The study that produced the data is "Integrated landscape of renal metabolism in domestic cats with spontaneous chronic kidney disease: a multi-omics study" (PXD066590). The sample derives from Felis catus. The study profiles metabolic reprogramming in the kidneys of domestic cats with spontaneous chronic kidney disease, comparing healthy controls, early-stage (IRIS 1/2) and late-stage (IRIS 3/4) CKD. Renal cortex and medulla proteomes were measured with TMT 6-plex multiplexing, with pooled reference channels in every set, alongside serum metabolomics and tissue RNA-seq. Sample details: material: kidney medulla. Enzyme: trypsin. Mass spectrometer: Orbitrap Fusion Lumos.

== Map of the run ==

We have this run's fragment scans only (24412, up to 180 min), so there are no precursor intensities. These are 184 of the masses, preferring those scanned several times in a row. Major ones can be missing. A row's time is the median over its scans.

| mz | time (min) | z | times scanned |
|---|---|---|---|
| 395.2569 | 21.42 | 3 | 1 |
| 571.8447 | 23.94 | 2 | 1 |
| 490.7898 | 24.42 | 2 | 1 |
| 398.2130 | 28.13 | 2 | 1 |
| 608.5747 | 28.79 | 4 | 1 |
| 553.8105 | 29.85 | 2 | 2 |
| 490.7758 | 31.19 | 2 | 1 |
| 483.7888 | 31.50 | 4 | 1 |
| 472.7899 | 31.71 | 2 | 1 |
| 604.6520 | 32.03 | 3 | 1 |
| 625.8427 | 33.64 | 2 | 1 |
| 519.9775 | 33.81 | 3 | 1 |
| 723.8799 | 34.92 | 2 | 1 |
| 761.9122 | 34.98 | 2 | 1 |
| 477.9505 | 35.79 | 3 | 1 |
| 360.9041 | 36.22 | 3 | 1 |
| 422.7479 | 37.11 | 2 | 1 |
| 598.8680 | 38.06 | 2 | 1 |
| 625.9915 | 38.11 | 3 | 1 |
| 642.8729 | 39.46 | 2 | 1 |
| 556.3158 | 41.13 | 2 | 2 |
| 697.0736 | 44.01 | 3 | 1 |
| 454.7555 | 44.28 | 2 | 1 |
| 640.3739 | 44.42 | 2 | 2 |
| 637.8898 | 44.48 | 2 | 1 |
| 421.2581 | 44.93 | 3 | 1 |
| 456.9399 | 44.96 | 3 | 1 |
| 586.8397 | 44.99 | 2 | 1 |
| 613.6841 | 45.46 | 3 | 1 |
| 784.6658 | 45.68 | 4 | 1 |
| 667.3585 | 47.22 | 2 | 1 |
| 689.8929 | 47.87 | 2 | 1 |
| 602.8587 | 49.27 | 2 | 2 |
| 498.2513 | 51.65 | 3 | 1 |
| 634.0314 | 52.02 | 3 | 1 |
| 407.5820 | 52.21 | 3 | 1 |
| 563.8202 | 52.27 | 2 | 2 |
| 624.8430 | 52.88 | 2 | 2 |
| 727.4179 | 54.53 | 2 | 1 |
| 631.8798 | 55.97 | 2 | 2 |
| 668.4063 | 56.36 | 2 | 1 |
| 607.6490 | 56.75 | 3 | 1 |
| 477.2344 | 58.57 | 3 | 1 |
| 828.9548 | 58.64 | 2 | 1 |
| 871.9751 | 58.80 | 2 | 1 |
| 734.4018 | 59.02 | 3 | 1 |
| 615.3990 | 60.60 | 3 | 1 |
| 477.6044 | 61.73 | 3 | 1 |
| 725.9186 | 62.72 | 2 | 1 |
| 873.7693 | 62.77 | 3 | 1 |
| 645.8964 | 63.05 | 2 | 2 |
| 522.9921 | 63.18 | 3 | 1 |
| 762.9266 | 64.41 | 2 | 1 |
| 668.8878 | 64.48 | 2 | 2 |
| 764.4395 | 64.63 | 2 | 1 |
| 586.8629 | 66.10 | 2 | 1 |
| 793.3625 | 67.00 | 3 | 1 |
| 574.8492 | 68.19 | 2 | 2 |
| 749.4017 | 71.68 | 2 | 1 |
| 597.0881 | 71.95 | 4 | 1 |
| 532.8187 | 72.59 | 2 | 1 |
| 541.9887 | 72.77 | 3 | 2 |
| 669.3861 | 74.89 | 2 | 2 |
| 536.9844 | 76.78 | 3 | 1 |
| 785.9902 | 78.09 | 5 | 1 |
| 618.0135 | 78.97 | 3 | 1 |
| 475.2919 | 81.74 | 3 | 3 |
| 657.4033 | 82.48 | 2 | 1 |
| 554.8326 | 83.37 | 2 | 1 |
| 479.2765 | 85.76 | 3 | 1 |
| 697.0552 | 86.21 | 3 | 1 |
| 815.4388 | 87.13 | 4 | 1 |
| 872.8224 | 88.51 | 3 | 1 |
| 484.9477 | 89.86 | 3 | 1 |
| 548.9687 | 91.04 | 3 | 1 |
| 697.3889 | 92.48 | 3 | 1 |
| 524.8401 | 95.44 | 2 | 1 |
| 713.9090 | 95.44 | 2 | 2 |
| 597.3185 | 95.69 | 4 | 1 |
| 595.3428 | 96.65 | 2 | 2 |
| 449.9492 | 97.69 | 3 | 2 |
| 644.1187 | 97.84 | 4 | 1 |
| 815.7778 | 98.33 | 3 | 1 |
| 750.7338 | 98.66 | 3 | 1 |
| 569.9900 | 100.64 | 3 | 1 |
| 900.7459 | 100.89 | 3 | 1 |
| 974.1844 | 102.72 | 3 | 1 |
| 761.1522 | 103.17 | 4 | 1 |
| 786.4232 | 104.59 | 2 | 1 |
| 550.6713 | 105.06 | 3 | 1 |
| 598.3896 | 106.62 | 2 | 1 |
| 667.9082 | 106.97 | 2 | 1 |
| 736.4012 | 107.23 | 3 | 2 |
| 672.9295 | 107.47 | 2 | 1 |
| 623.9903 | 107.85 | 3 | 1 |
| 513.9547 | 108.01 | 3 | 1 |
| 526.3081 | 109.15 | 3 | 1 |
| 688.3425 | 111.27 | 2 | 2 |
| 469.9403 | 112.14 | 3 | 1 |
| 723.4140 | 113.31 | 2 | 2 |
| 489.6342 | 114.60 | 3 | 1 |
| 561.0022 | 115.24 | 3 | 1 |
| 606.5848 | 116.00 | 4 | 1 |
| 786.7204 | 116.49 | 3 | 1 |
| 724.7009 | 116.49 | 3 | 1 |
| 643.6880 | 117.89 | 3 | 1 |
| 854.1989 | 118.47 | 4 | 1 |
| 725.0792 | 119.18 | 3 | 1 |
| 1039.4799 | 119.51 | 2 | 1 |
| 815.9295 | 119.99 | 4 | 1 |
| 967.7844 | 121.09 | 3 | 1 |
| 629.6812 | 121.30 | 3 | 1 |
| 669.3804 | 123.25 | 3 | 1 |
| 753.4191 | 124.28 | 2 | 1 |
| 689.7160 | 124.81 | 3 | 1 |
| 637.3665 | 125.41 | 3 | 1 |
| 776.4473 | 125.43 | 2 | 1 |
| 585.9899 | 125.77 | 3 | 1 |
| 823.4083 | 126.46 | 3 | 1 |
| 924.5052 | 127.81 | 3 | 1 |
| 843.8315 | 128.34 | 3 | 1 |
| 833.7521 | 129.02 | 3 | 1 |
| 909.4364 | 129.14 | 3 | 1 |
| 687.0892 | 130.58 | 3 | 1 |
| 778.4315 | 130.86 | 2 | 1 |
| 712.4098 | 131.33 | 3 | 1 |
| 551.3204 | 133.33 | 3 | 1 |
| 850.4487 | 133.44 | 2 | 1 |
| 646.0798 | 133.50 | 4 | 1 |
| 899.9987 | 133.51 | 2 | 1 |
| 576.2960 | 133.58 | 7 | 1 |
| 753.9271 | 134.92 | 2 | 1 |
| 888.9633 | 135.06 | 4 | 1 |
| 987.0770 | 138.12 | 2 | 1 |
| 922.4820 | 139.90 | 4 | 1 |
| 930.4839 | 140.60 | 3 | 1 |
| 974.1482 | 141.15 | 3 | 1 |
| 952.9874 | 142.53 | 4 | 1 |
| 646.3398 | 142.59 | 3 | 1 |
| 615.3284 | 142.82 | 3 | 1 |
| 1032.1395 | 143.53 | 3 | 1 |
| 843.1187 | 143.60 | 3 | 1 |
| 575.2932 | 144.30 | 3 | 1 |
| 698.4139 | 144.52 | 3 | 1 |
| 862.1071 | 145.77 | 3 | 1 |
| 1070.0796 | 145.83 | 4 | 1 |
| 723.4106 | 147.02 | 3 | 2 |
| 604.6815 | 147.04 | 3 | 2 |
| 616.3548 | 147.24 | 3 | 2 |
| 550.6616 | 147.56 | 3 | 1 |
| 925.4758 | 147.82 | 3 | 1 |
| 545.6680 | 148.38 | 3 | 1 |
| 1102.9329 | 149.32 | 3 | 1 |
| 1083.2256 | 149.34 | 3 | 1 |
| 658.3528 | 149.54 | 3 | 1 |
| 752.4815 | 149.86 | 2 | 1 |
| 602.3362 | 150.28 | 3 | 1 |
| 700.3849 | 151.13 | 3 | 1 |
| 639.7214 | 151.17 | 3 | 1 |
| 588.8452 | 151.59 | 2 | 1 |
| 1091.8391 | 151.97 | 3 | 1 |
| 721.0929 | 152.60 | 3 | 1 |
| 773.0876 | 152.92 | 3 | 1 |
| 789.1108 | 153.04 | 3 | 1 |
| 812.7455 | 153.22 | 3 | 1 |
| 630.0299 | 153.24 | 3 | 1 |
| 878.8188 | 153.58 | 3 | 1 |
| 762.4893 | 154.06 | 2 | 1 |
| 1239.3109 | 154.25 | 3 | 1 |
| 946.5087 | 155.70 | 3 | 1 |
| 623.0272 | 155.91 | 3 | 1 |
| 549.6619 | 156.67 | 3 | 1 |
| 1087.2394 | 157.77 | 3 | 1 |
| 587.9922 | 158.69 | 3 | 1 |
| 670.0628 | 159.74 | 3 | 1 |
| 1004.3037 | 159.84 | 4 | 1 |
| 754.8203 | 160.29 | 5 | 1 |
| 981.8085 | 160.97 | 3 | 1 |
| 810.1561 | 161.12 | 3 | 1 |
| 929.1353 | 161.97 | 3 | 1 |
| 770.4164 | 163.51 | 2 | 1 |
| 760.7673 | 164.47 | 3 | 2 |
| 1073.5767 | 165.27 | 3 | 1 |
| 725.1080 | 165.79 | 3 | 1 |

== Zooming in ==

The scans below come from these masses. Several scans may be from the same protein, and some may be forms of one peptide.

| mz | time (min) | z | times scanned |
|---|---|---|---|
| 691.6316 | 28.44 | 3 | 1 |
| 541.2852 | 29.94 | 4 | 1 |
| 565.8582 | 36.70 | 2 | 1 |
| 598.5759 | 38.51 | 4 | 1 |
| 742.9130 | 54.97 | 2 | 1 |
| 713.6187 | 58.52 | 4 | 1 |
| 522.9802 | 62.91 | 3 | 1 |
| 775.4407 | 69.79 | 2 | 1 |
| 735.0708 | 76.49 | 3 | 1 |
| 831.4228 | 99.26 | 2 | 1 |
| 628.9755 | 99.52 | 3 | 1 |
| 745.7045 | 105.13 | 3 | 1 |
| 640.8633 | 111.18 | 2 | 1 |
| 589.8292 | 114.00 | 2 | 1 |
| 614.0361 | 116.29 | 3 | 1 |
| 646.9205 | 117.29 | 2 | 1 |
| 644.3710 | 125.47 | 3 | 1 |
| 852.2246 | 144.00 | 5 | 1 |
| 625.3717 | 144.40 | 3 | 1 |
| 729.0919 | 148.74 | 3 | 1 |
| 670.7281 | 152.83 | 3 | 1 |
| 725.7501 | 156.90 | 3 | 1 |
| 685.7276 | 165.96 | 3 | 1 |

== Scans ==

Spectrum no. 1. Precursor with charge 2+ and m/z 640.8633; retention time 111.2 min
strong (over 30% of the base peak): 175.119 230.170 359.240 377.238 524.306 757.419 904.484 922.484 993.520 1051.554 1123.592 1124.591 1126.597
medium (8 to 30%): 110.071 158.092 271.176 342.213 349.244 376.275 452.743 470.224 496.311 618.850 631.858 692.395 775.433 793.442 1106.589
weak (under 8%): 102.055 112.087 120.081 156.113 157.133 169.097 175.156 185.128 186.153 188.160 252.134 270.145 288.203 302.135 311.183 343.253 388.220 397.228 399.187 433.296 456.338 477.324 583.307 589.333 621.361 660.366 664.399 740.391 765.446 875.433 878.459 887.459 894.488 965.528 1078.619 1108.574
ID: [+229.1629]-FFPATEALR [confident]
Protein: Trans-1,2-dihydrobenzene-1,2-diol dehydrogenase (BAX, A0ABI7Y8B6)
Annotation: imm(E) at 102.055, imm(R-NH3) at 112.087, imm(F) at 120.081, AL-CO internal at 157.133, y1-NH3 at 158.092, PA internal at 169.097, y1 at 175.119, AL internal at 185.128, whole tag at 230.170, PAT-H2O internal at 252.134, PAT internal at 270.145, y2-NH3 at 271.176, y2 at 288.203, ATE internal at 302.135, y3-NH3 at 342.213, a1 at 349.244, y3 at 359.240, b1 at 377.238, PATE internal at 399.187, y8++ at 452.743, PATEA internal at 470.224, a2 at 496.311, b2 at 524.306, PATEAL internal at 583.307, y5 at 589.333, b3 at 621.361, precursor-H2O++ at 631.858, y6 at 660.366, a4 at 664.399, b4 at 692.395, y7-NH3 at 740.391, y7 at 757.419, a5 at 765.446, b5-H2O at 775.433, b5 at 793.442, y8-NH3 at 887.459, a6 at 894.488, y8 at 904.484, b6 at 922.484, a7 at 965.528, b7 at 993.520

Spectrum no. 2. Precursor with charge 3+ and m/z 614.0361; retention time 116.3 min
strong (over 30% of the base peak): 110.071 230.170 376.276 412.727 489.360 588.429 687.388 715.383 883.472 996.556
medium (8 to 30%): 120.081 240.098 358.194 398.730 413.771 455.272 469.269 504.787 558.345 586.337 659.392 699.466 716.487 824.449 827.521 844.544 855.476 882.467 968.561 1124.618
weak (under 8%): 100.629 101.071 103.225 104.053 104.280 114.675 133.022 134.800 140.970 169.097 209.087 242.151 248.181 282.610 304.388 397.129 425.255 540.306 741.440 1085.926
ID: [+229.1629]-LENEPAIQQVLK[+229.1629] [confident]
Protein: Acyl-coenzyme A oxidase (ACOX2, A0ABI7YSE2)
Annotation: imm(Q) at 101.071, PA internal at 169.097, whole tag at 230.170, IQ internal at 242.151, y1 at 376.276, y2 at 489.360, a3 at 558.345, b3 at 586.337, y3 at 588.429, a4 at 687.388, y4-NH3 at 699.466, b4 at 715.383, y4 at 716.487, y5-NH3 at 827.521, y5 at 844.544, a6 at 855.476, b6 at 883.472, a7 at 968.561, b7 at 996.556, b8 at 1124.618

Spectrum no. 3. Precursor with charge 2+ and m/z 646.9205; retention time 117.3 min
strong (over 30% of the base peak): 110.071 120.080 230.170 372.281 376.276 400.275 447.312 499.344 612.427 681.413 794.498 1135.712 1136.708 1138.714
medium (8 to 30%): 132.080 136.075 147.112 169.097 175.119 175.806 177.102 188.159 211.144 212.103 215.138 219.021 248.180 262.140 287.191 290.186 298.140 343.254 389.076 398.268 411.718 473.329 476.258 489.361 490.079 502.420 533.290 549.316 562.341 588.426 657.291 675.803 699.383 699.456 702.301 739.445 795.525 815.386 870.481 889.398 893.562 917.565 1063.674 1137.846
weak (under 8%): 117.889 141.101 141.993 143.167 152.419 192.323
ID: [+229.1629]-GIVISFAK[+229.1629] [confident]
Protein: Peroxisomal bifunctional enzyme (EHHADH, A0ABI8A615)
Annotation: imm(F) at 120.080, whole tag at 230.170, b1 at 287.191, a2 at 372.281, y1 at 376.276, b2 at 400.275, y2 at 447.312, b3 at 499.344, b4 at 612.427, y4 at 681.413, b5 at 699.456, y5 at 794.498, y6 at 893.562, b7 at 917.565

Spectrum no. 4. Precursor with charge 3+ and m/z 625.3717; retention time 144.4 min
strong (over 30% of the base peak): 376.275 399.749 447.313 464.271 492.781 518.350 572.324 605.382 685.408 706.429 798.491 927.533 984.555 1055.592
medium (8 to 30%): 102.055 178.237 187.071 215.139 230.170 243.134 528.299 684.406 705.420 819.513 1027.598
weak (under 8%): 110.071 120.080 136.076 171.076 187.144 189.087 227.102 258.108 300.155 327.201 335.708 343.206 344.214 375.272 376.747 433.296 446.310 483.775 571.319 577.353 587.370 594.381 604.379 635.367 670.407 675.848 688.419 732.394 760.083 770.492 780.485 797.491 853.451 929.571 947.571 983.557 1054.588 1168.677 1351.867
ID: [+229.1629]-NLDLLEGAITSAAK[+229.1629] [confident]
Protein: Pantetheinase (VNN1, A0ABI7XA64)
Annotation: imm(E) at 102.055, TS-H2O internal at 171.076, EG internal at 187.071, IT-CO internal at 187.144, TS internal at 189.087, IT internal at 215.139, whole tag at 230.170, LE internal at 243.134, EGA internal at 258.108, LEG internal at 300.155, b1 at 344.214, y1 at 376.275, y2 at 447.313, y3 at 518.350, b3 at 572.324, y4-H2O at 587.370, y4 at 605.382, b4 at 685.408, y5-H2O at 688.419, y5 at 706.429, a5 at 770.492, b5-H2O at 780.485, b5 at 798.491, y6 at 819.513, b6 at 927.533, y8 at 947.571, b7 at 984.555, a8 at 1027.598, b8 at 1055.592, b9 at 1168.677

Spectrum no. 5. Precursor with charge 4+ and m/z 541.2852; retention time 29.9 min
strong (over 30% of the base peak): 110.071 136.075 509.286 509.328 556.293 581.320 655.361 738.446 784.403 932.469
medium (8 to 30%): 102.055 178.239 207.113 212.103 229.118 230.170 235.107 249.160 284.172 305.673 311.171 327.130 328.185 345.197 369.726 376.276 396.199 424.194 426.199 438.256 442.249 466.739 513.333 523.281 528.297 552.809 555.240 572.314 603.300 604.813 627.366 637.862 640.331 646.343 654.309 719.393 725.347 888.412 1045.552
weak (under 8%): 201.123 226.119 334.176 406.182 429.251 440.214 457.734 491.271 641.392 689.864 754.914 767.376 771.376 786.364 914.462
ID: DPNVEVAYIGTQHPQHK[+229.1629] [confident]
Protein: Trans-1,2-dihydrobenzene-1,2-diol dehydrogenase (BAX, A0ABI7Y8B6)
Annotation: imm(E) at 102.055, imm(H) at 110.071, imm(Y) at 136.075, VE-CO internal at 201.123, AY-CO internal at 207.113, PN internal at 212.103, PQ internal at 226.119, VE internal at 229.118, whole tag at 230.170, AY internal at 235.107, PNV internal at 311.171, b3 at 327.130, VEV internal at 328.185, VAY internal at 334.176, y4++ at 369.726, y1 at 376.276, GTQH internal at 424.194, b4 at 426.199, y5++ at 438.256, PNVE internal at 440.214, y2 at 513.333, y7++ at 552.809, b5 at 555.240, y8-H2O++ at 572.314, y8++ at 581.320, y9++ at 637.862, y3 at 641.392, b6 at 654.309, y10++ at 719.393, b7 at 725.347, y4 at 738.446, y11++ at 754.914, b8 at 888.412

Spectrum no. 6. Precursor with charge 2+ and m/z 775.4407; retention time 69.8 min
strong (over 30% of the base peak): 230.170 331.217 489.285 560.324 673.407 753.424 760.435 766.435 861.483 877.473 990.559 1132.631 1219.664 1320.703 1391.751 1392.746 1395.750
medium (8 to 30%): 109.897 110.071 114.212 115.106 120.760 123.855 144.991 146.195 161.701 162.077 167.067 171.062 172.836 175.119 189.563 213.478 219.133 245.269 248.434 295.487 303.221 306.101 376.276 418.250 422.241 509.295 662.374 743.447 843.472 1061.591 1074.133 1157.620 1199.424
ID: [+229.1629]-TSAALSTVGSAISR [confident]
Protein: TPD52 like 2 (TPD52L2, A0ABI7WT49)
Annotation: y1 at 175.119, whole tag at 230.170, a1 at 303.221, b1 at 331.217, b2 at 418.250, b3 at 489.285, b4 at 560.324, b5 at 673.407, b6 at 760.435, precursor-H2O++ at 766.435, b7-H2O at 843.472, b7 at 861.483, y9 at 877.473, y10 at 990.559, y11 at 1061.591, y12 at 1132.631, y13 at 1219.664

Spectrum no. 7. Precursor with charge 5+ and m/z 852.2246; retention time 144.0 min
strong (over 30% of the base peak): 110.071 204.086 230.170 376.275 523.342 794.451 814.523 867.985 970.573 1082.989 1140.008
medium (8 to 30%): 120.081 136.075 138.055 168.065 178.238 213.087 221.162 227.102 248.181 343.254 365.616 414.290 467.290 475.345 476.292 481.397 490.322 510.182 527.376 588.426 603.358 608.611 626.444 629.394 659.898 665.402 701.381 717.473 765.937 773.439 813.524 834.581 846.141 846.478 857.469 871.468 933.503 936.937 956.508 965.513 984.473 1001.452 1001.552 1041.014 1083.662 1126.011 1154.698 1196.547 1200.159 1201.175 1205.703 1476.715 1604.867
ID: [+229.1629]-LFPEGLDQTDMHGDSEYNIMFGPDIC[+57.0215]GPGTK[+229.1629]K[+229.1629] [confident]
Protein: Calreticulin (CALR, A0ABI8ARZ6)
Annotation: imm(H) at 110.071, imm(F) at 120.081, imm(Y) at 136.075, PD internal at 213.087, PE internal at 227.102, whole tag at 230.170, b1 at 343.254, y1 at 376.275, b2 at 490.322, y6++ at 523.342, y7++ at 603.358, y8++ at 659.898, y10++ at 765.937, b5 at 773.439, y11++ at 794.451, y3 at 834.581, y12++ at 867.985, y13++ at 933.503, b15++ at 936.937, b16++ at 1001.452, b7 at 1001.552, b17++ at 1082.989, b18++ at 1140.008, b19++ at 1196.547, y7 at 1205.703, b11 at 1476.715

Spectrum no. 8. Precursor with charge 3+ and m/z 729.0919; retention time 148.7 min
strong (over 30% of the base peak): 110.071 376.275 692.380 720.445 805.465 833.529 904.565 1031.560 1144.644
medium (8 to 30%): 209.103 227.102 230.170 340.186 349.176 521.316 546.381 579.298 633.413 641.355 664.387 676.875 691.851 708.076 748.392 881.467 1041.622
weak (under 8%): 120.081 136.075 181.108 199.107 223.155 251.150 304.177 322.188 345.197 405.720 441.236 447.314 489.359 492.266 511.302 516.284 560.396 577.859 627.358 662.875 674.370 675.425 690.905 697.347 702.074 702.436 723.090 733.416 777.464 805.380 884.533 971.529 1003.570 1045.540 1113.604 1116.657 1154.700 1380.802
ID: [+229.1629]-DFSLLPELHALSSGLK[+229.1629] [confident]
Protein: Acyl-coenzyme A oxidase (ACOX2, A0ABI7YSE2)
Annotation: imm(H) at 110.071, imm(F) at 120.081, HA-CO internal at 181.108, PE-CO internal at 199.107, HA internal at 209.103, LH-CO internal at 223.155, PE internal at 227.102, whole tag at 230.170, LH internal at 251.150, LHA internal at 322.188, LPE internal at 340.186, b1 at 345.197, y1 at 376.275, y2 at 489.359, b2 at 492.266, y8++ at 521.316, y3 at 546.381, y9++ at 577.859, b3 at 579.298, y4 at 633.413, b9++ at 641.355, a4 at 664.387, b4-H2O at 674.370, b10++ at 676.875, y11++ at 690.905, b4 at 692.380, y5-H2O at 702.436, y5 at 720.445, precursor-H2O+++ at 723.090, b11++ at 733.416, b5 at 805.465, y6 at 833.529, y7 at 904.565, a7 at 1003.570, b7 at 1031.560, y8 at 1041.622, b8 at 1144.644, y9 at 1154.700, y11 at 1380.802

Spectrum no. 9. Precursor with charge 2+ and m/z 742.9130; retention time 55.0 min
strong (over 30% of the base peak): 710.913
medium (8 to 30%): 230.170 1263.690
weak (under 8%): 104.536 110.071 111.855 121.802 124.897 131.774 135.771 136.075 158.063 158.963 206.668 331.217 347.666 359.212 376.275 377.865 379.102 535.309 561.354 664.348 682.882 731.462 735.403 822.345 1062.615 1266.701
ID: [+229.1629]-EGFTM[+15.9949]IGQK[+229.1629] [fairly confident]
Protein: Sushi domain-containing protein (CFH, A0ABI7ZF47)
Annotation: whole tag at 230.170, a1 at 331.217, b1 at 359.212, y1 at 376.275, y3 at 561.354, b4 at 664.348, precursor-CH4SO++ at 710.913, y8-CH4SO at 1062.615

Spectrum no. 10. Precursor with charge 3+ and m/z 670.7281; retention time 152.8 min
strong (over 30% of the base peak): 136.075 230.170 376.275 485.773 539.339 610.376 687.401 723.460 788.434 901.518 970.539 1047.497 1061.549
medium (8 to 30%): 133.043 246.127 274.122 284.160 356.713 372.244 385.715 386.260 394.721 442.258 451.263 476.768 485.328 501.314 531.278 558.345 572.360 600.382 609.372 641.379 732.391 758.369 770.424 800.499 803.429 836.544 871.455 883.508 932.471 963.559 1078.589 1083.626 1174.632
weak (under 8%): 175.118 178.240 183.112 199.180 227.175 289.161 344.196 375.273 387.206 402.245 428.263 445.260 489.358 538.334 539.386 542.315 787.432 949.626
ID: [+229.1629]-QSLETIC[+57.0215]LLLAYK[+229.1629] [confident]
Protein: Serine/threonine-protein phosphatase (PPP1CB, A0ABI7XAS6)
Annotation: imm(C(cam)) at 133.043, imm(Y) at 136.075, LL-CO internal at 199.180, LL internal at 227.175, whole tag at 230.170, IC[+57.0215]-CO internal at 246.127, IC[+57.0215] internal at 274.122, y1 at 376.275, IC[+57.0215]L internal at 387.206, b2 at 445.260, y2 at 539.339, b3 at 558.345, y3 at 610.376, y4 at 723.460, b5-H2O at 770.424, b5 at 788.434, y5 at 836.544, b6-H2O at 883.508, b6 at 901.518, y6 at 949.626, b7 at 1061.549, b8 at 1174.632

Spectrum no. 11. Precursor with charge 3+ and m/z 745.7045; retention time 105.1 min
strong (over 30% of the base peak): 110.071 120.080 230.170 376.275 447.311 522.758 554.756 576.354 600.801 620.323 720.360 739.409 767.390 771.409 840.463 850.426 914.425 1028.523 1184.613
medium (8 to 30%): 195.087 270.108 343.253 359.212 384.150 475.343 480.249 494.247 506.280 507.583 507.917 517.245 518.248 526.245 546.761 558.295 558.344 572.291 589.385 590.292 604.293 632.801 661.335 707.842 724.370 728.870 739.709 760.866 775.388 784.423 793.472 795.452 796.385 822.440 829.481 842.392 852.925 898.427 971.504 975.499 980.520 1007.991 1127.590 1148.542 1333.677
ID: [+229.1629]-EFNFM[+15.9949]HGVGMTYEAK[+229.1629] [confident]
Protein: Trans-1,2-dihydrobenzene-1,2-diol dehydrogenase (BAX, A0ABI7Y8B6)
Annotation: imm(H) at 110.071, imm(F) at 120.080, HG internal at 195.087, whole tag at 230.170, b1 at 359.212, y1 at 376.275, y2 at 447.311, b2 at 506.280, b6-H2O++ at 517.245, b6++ at 526.245, b7++ at 554.756, y3-H2O at 558.344, y3 at 576.354, b8++ at 604.293, b3 at 620.323, b9++ at 632.801, y10++ at 661.335, precursor-CH4SO+++ at 724.370, y4 at 739.409, b4 at 767.390, y5 at 840.463, b5-CH4SO at 850.426, b5 at 914.425, y6 at 971.504, y7 at 1028.523, y8 at 1127.590, y9 at 1184.613

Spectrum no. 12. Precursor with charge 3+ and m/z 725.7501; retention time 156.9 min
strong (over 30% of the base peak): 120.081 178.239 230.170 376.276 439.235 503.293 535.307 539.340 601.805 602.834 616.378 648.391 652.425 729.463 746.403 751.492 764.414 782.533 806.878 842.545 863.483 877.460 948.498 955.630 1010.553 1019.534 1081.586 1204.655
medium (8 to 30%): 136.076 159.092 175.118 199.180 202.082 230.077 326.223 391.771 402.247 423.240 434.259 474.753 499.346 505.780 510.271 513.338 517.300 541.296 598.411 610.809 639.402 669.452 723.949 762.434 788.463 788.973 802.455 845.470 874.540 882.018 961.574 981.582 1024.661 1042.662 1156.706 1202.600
ID: [+229.1629]-GFTLNDAANSLLIITQVR [confident]
Protein: PROP1-like PPR domain-containing protein (LRPPRC, A0ABI7XU63)
Annotation: imm(F) at 120.081, y1 at 175.118, NS internal at 202.082, ND internal at 230.077, whole tag at 230.170, y3 at 402.247, b2 at 434.259, y4 at 503.293, b3-H2O at 517.300, b3 at 535.307, y5 at 616.378, b4 at 648.391, y6 at 729.463, b5 at 762.434, y7 at 842.545, b6 at 877.460, b7 at 948.498, y8 at 955.630, b8 at 1019.534, y9 at 1042.662, y10 at 1156.706, b10-H2O at 1202.600

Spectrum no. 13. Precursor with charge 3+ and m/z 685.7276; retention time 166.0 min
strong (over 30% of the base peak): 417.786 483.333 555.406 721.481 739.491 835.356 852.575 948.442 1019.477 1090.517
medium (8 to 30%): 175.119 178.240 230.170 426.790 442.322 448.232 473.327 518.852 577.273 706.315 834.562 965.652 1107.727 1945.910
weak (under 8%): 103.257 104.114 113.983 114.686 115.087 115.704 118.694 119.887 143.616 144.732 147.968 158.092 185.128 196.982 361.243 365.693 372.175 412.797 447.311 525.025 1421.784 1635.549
ID: [+229.1629]-LVLPSLLAALEEESWR [confident]
Protein: TOG domain-containing protein (GCN1, A0ABI7ZU50)
Annotation: y1-NH3 at 158.092, y1 at 175.119, LA internal at 185.128, whole tag at 230.170, LEE internal at 372.175, b2 at 442.322, y3 at 448.232, b3 at 555.406, y4 at 577.273, y5 at 706.315, b5-H2O at 721.481, b5 at 739.491, b6-H2O at 834.562, y6 at 835.356, b6 at 852.575, y7 at 948.442, b7 at 965.652, y8 at 1019.477, y9 at 1090.517, b9 at 1107.727

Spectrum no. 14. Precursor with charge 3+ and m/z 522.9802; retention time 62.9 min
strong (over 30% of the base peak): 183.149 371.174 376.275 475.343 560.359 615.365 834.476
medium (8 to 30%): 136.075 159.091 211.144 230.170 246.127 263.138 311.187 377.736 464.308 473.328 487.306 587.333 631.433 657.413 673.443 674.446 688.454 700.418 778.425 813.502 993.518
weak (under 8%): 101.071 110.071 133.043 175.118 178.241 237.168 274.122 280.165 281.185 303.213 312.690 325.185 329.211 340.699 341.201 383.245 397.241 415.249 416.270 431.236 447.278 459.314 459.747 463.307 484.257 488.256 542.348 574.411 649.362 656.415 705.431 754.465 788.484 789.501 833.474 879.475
ID: [+229.1629]-SVAQYTGGVVK[+229.1629] [confident]
Protein: Alpha-MPP (PMPCA, A0ABI8A4T2)
Annotation: imm(Q) at 101.071, imm(Y) at 136.075, whole tag at 230.170, y1 at 376.275, b2 at 416.270, a3 at 459.314, y2 at 475.343, b3 at 487.306, y3 at 574.411, b4 at 615.365, y4 at 631.433, y5 at 688.454, b5 at 778.425, y6 at 789.501, b6 at 879.475, b8 at 993.518
Looks chimeric with: [+229.1629]-QTGAILPPSPK[+229.1629] [z=3] - y2 at 473.328, y3 at 560.359, b4 at 587.333, y4 at 657.413, b5 at 700.418, y5 at 754.465, b6 at 813.502

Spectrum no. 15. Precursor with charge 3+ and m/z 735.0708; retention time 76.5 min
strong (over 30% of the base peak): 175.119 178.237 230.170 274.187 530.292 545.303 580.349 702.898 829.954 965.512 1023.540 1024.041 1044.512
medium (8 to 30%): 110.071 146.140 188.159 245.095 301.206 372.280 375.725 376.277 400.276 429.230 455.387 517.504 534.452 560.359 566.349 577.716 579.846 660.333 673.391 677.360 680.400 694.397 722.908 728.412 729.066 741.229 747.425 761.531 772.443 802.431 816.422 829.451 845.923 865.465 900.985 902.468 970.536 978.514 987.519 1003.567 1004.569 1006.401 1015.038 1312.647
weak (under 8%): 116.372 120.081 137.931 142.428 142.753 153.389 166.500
ID: [+229.1629]-AVLC[+57.0215]EK[+229.1629]PMGVN[+0.9840]AAEVR [confident]
Protein: Trans-1,2-dihydrobenzene-1,2-diol dehydrogenase (BAX, A0ABI7Y8B6)
Annotation: y1 at 175.119, whole tag at 230.170, y2 at 274.187, b1 at 301.206, a2 at 372.280, b2 at 400.276, y5 at 545.303, b6++ at 580.349, y6 at 660.333, b4 at 673.391, b8++ at 694.397, b9++ at 722.908, precursor-H2O+++ at 729.066, b10++ at 772.443, b5 at 802.431, y8 at 816.422, b11++ at 829.954, y13++ at 845.923, b12++ at 865.465, b13++ at 900.985, y14++ at 902.468, b14++ at 965.512, b15++ at 1015.038, y10 at 1044.512

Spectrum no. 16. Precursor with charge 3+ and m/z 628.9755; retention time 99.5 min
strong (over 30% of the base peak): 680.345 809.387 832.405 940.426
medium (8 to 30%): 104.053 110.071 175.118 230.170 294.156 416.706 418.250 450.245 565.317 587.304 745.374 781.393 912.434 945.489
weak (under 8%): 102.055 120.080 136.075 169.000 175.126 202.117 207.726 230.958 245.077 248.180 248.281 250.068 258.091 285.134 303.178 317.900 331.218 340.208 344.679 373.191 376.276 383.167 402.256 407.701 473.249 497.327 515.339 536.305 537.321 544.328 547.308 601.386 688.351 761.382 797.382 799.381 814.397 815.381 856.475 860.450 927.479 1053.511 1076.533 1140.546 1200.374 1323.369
ID: [+229.1629]-TSFDEMLSGTHFQR [confident]
Protein: 2-oxoglutarate dehydrogenase complex component E1 (OGDH, A0ABI7XT75)
Annotation: imm(E) at 102.055, imm(M) at 104.053, imm(H) at 110.071, imm(F) at 120.080, y1 at 175.118, whole tag at 230.170, DE internal at 245.077, HF internal at 285.134, y4++ at 294.156, y2 at 303.178, b1 at 331.218, y5++ at 344.679, y6++ at 373.191, SGTH internal at 383.167, y7-H2O++ at 407.701, y7++ at 416.706, b2 at 418.250, y3 at 450.245, y8++ at 473.249, a3 at 537.321, b3-H2O at 547.308, b3 at 565.317, y4 at 587.304, b4 at 680.345, y5 at 688.351, y6 at 745.374, a5 at 781.393, b5 at 809.387, y7-H2O at 814.397, y7-NH3 at 815.381, y7 at 832.405, a6 at 912.434, y8-H2O at 927.479, b6 at 940.426, y8 at 945.489, b7 at 1053.511, y9 at 1076.533, b8 at 1140.546

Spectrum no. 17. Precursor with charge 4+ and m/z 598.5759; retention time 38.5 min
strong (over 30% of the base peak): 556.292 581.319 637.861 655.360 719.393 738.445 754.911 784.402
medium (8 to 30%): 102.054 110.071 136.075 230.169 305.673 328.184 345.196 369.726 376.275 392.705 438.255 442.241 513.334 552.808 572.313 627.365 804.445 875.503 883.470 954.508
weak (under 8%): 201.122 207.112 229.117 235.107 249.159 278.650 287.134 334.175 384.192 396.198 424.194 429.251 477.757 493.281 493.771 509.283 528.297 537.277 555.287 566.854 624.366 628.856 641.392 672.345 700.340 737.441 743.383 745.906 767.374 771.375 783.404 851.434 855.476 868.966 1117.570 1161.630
Relative to scan 5, this peptide measures about 229.16 Da heavier. Recurring here: that scan's y4, y4++, y5++, y7++, y8++, y9++, y10++ and y11++. Moved by the same mass: that scan's b3 to 556.292, b4 to 655.360, b5 to 784.402, b6 to 883.470, b7 to 954.508.
ID: [+229.1629]-DPNVEVAYIGTQHPQHK[+229.1629] [confident]
Protein: Trans-1,2-dihydrobenzene-1,2-diol dehydrogenase (BAX, A0ABI7Y8B6)
Annotation: imm(E) at 102.054, imm(H) at 110.071, imm(Y) at 136.075, VE-CO internal at 201.122, AY-CO internal at 207.112, VE internal at 229.117, whole tag at 230.169, AY internal at 235.107, GTQ internal at 287.134, VEV internal at 328.184, VAY internal at 334.175, b1 at 345.196, y4++ at 369.726, y1 at 376.275, GTQH internal at 424.194, y5++ at 438.255, y6-NH3++ at 493.771, y2 at 513.334, a3 at 528.297, y7++ at 552.808, b3 at 556.292, y8-H2O++ at 572.313, y8++ at 581.319, y3-NH3 at 624.366, a4 at 627.365, y9-H2O++ at 628.856, y9++ at 637.861, y3 at 641.392, b4 at 655.360, y10++ at 719.393, y4 at 738.445, y11-H2O++ at 745.906, y11++ at 754.911, b5-NH3 at 767.374, b5 at 784.402, y12++ at 804.445, a6 at 855.476, y13++ at 868.966, y5 at 875.503, b6 at 883.470, b7 at 954.508, b8 at 1117.570, y8 at 1161.630

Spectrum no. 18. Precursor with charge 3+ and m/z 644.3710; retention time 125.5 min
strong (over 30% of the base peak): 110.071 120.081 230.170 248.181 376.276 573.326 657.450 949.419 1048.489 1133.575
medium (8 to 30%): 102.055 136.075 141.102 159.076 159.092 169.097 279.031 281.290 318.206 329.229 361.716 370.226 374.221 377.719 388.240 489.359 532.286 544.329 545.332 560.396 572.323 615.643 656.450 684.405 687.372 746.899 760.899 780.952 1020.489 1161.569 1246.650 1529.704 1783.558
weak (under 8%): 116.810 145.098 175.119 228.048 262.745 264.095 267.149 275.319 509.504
ID: RFGLEGC[+57.0215]EVLIPALK[+229.1629] [confident]
Protein: 2-oxoglutarate dehydrogenase complex component E1 (OGDH, A0ABI7XT75)
Annotation: imm(E) at 102.055, imm(F) at 120.081, whole tag at 230.170, y4++ at 329.229, y1 at 376.276, y2 at 489.359, y3 at 560.396, y4 at 657.450, b8 at 949.419, a9 at 1020.489, b9 at 1048.489, a10 at 1133.575, b10 at 1161.569

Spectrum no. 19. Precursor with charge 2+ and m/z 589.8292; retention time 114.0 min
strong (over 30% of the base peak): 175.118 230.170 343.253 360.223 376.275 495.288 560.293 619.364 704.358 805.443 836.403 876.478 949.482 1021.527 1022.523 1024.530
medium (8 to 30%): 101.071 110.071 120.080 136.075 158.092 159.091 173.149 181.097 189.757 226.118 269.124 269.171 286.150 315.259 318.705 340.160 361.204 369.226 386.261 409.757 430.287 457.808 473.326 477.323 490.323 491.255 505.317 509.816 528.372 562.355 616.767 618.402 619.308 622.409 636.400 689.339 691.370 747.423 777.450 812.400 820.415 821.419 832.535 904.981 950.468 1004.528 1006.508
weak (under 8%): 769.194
ID: [+229.1629]-LFEWAQR [confident]
Protein: Acyl-coenzyme A oxidase (ACOX2, A0ABI7YSE2)
Annotation: imm(Q) at 101.071, imm(F) at 120.080, y1-NH3 at 158.092, imm(W) at 159.091, y1 at 175.118, whole tag at 230.170, y2-NH3 at 286.150, a1 at 315.259, b1 at 343.253, b2 at 490.323, y4 at 560.293, b3 at 619.364, y5 at 689.339, a4 at 777.450, b4 at 805.443, y6 at 836.403, b5 at 876.478

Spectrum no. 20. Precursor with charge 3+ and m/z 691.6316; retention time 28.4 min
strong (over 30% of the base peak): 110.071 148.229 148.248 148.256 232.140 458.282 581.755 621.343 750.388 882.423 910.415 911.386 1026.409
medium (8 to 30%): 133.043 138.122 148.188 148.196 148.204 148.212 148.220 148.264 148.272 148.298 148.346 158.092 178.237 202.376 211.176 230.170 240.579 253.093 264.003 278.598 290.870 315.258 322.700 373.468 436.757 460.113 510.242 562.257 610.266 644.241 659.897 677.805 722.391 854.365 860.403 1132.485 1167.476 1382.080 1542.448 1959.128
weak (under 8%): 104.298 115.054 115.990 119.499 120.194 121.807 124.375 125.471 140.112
ID: [+229.1629]-LDYEC[+57.0215]HDGYESQDGR [confident]
Protein: Sushi domain-containing protein (CFH, A0ABI7ZF47)
Annotation: imm(H) at 110.071, imm(C(cam)) at 133.043, y1-NH3 at 158.092, whole tag at 230.170, y2 at 232.140, HD internal at 253.093, a1 at 315.258, b2 at 458.282, y5 at 562.257, b7++ at 581.755, b8++ at 610.266, b3 at 621.343, a4 at 722.391, b4 at 750.388, y7 at 854.365, a5 at 882.423, b5 at 910.415, y8 at 911.386, y9 at 1026.409

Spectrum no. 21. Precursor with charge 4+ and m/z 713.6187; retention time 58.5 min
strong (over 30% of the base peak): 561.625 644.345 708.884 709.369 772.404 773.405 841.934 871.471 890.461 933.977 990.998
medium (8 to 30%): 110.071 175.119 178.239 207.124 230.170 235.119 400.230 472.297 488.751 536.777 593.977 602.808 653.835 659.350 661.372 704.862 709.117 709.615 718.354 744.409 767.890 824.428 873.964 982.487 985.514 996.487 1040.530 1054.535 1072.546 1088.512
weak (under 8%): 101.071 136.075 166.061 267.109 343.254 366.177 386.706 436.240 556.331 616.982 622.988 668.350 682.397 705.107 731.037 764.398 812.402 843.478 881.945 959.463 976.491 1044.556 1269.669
ID: [+229.1629]-LEGDQVNSPHEVLVEYQERPQR [confident]
Protein: Uridine phosphorylase 1 (UPP1, A0ABI7XSI2)
Annotation: imm(Q) at 101.071, imm(H) at 110.071, imm(Y) at 136.075, y1 at 175.119, PH-CO internal at 207.124, whole tag at 230.170, PH internal at 235.119, HE internal at 267.109, b1 at 343.254, HEV internal at 366.177, y3 at 400.230, b2 at 472.297, y7++ at 488.751, y4 at 556.331, y13+++ at 561.625, y14+++ at 593.977, y9++ at 602.808, y15+++ at 622.988, b4 at 644.345, b10++ at 653.835, y10++ at 659.350, y5-NH3 at 668.350, y11++ at 708.884, precursor-H2O++++ at 709.117, precursor-NH3++++ at 709.369, precursor-NH3++++ iso1 at 709.615, b11++ at 718.354, a5 at 744.409, y12-H2O++ at 764.398, b12++ at 767.890, b5 at 772.404, y12++ at 773.405, b13++ at 824.428, y13++ at 841.934, a6 at 843.478, b6 at 871.471, b14++ at 873.964, y14-NH3++ at 881.945, y14++ at 890.461, y15++ at 933.977, y7-NH3 at 959.463, y7 at 976.491, y16-NH3++ at 982.487, b7 at 985.514, y16++ at 990.998, y17++ at 1040.530, a8 at 1044.556, b8-H2O at 1054.535, b8 at 1072.546, y8-NH3 at 1088.512

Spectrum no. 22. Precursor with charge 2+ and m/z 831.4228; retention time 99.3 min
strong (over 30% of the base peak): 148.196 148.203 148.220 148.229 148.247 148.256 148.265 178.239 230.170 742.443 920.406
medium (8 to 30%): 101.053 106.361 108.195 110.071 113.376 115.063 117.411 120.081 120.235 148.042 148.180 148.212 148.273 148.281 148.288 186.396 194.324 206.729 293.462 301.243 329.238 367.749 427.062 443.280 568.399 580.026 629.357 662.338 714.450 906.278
ID: [+229.1629]-VNWIPC[+57.0215]NYPNR [fairly confident]
Protein: Pantetheinase (VNN1, A0ABI7XA64)
Annotation: whole tag at 230.170, a1 at 301.243, b1 at 329.238, b2 at 443.280, b3 at 629.357, a4 at 714.450, b4 at 742.443, y7 at 920.406

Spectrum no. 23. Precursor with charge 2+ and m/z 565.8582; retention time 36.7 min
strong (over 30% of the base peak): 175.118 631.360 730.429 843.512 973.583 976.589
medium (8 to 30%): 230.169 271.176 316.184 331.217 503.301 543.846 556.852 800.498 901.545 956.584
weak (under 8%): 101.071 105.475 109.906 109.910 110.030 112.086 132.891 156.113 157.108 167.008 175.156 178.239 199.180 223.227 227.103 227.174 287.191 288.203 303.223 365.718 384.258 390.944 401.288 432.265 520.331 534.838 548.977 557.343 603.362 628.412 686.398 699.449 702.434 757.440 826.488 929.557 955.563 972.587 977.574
ID: [+229.1629]-TTAQVLIR [confident]
Protein: NADP-dependent oxidoreductase domain-containing protein (AKR1B1, A0ABI7WVV4)
Annotation: imm(Q) at 101.071, imm(R-NH3) at 112.086, y1-H2O at 157.108, y1 at 175.118, LI-CO internal at 199.180, LI internal at 227.174, whole tag at 230.169, y2-NH3 at 271.176, y2 at 288.203, a1 at 303.223, b1 at 331.217, y3-NH3 at 384.258, y3 at 401.288, b2 at 432.265, b3 at 503.301, precursor-H2O++ at 556.852, precursor-NH3++ at 557.343, a4 at 603.362, y5 at 628.412, b4 at 631.360, y6 at 699.449, a5 at 702.434, b5 at 730.429, y7 at 800.498, b6-NH3 at 826.488, b6 at 843.512

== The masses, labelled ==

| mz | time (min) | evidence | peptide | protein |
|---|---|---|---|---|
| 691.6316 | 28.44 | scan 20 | [+229.1629]-LDYEC[+57.0215]HDGYESQDGR | CFH |
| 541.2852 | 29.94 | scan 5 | DPNVEVAYIGTQHPQHK[+229.1629] | BAX |
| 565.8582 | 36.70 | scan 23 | [+229.1629]-TTAQVLIR | AKR1B1 |
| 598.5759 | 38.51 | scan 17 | [+229.1629]-DPNVEVAYIGTQHPQHK[+229.1629] | BAX |
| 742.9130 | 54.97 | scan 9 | [+229.1629]-EGFTM[+15.9949]IGQK[+229.1629] | CFH |
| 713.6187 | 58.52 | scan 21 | [+229.1629]-LEGDQVNSPHEVLVEYQERPQR | UPP1 |
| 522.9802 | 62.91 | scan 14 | [+229.1629]-SVAQYTGGVVK[+229.1629] | PMPCA |
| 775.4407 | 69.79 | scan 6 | [+229.1629]-TSAALSTVGSAISR | TPD52L2 |
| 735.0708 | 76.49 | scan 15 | [+229.1629]-AVLC[+57.0215]EK[+229.1629]PMGVN[+0.9840]AAEVR | BAX |
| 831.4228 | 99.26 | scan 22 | [+229.1629]-VNWIPC[+57.0215]NYPNR | VNN1 |
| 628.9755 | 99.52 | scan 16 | [+229.1629]-TSFDEMLSGTHFQR | OGDH |
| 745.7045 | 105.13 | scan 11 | [+229.1629]-EFNFM[+15.9949]HGVGMTYEAK[+229.1629] | BAX |
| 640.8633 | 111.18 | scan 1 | [+229.1629]-FFPATEALR | BAX |
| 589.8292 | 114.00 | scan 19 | [+229.1629]-LFEWAQR | ACOX2 |
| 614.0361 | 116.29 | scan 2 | [+229.1629]-LENEPAIQQVLK[+229.1629] | ACOX2 |
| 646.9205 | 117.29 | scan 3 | [+229.1629]-GIVISFAK[+229.1629] | EHHADH |
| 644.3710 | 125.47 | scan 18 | RFGLEGC[+57.0215]EVLIPALK[+229.1629] | OGDH |
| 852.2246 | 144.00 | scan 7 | [+229.1629]-LFPEGLDQTDMHGDSEYNIMFGPDIC[+57.0215]GPGTK[+229.1629]K[+229.1629] | CALR |
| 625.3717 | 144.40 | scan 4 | [+229.1629]-NLDLLEGAITSAAK[+229.1629] | VNN1 |
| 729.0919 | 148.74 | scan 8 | [+229.1629]-DFSLLPELHALSSGLK[+229.1629] | ACOX2 |
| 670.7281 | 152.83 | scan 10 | [+229.1629]-QSLETIC[+57.0215]LLLAYK[+229.1629] | PPP1CB |
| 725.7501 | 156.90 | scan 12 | [+229.1629]-GFTLNDAANSLLIITQVR | LRPPRC |
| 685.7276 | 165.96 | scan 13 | [+229.1629]-LVLPSLLAALEEESWR | GCN1 |

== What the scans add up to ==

- Scans 1, 5, 11, 15 and 17: 4 peptides of Trans-1,2-dihydrobenzene-1,2-diol dehydrogenase (BAX, A0ABI7Y8B6). These scans cover residues 64-80, 92-107, 128-136 and 277-291 of its 335 residues.
- Scans 2, 8 and 19: 3 peptides of Acyl-coenzyme A oxidase (ACOX2, A0ABI7YSE2). These scans cover residues 379-394, 562-573 and 649-655 of its 681 residues.
- Scans 4 and 22: 2 peptides of Pantetheinase (VNN1, A0ABI7XA64). These scans cover residues 57-70 and 105-115 of its 519 residues.
- Scans 9 and 20: 2 peptides of Sushi domain-containing protein (CFH, A0ABI7ZF47). These scans cover residues 532-546 and 721-729 of its 1181 residues.
- Scans 16 and 18: 2 peptides of 2-oxoglutarate dehydrogenase complex component E1 (OGDH, A0ABI7XT75). These scans cover residues 288-302 and 881-894 of its 1034 residues.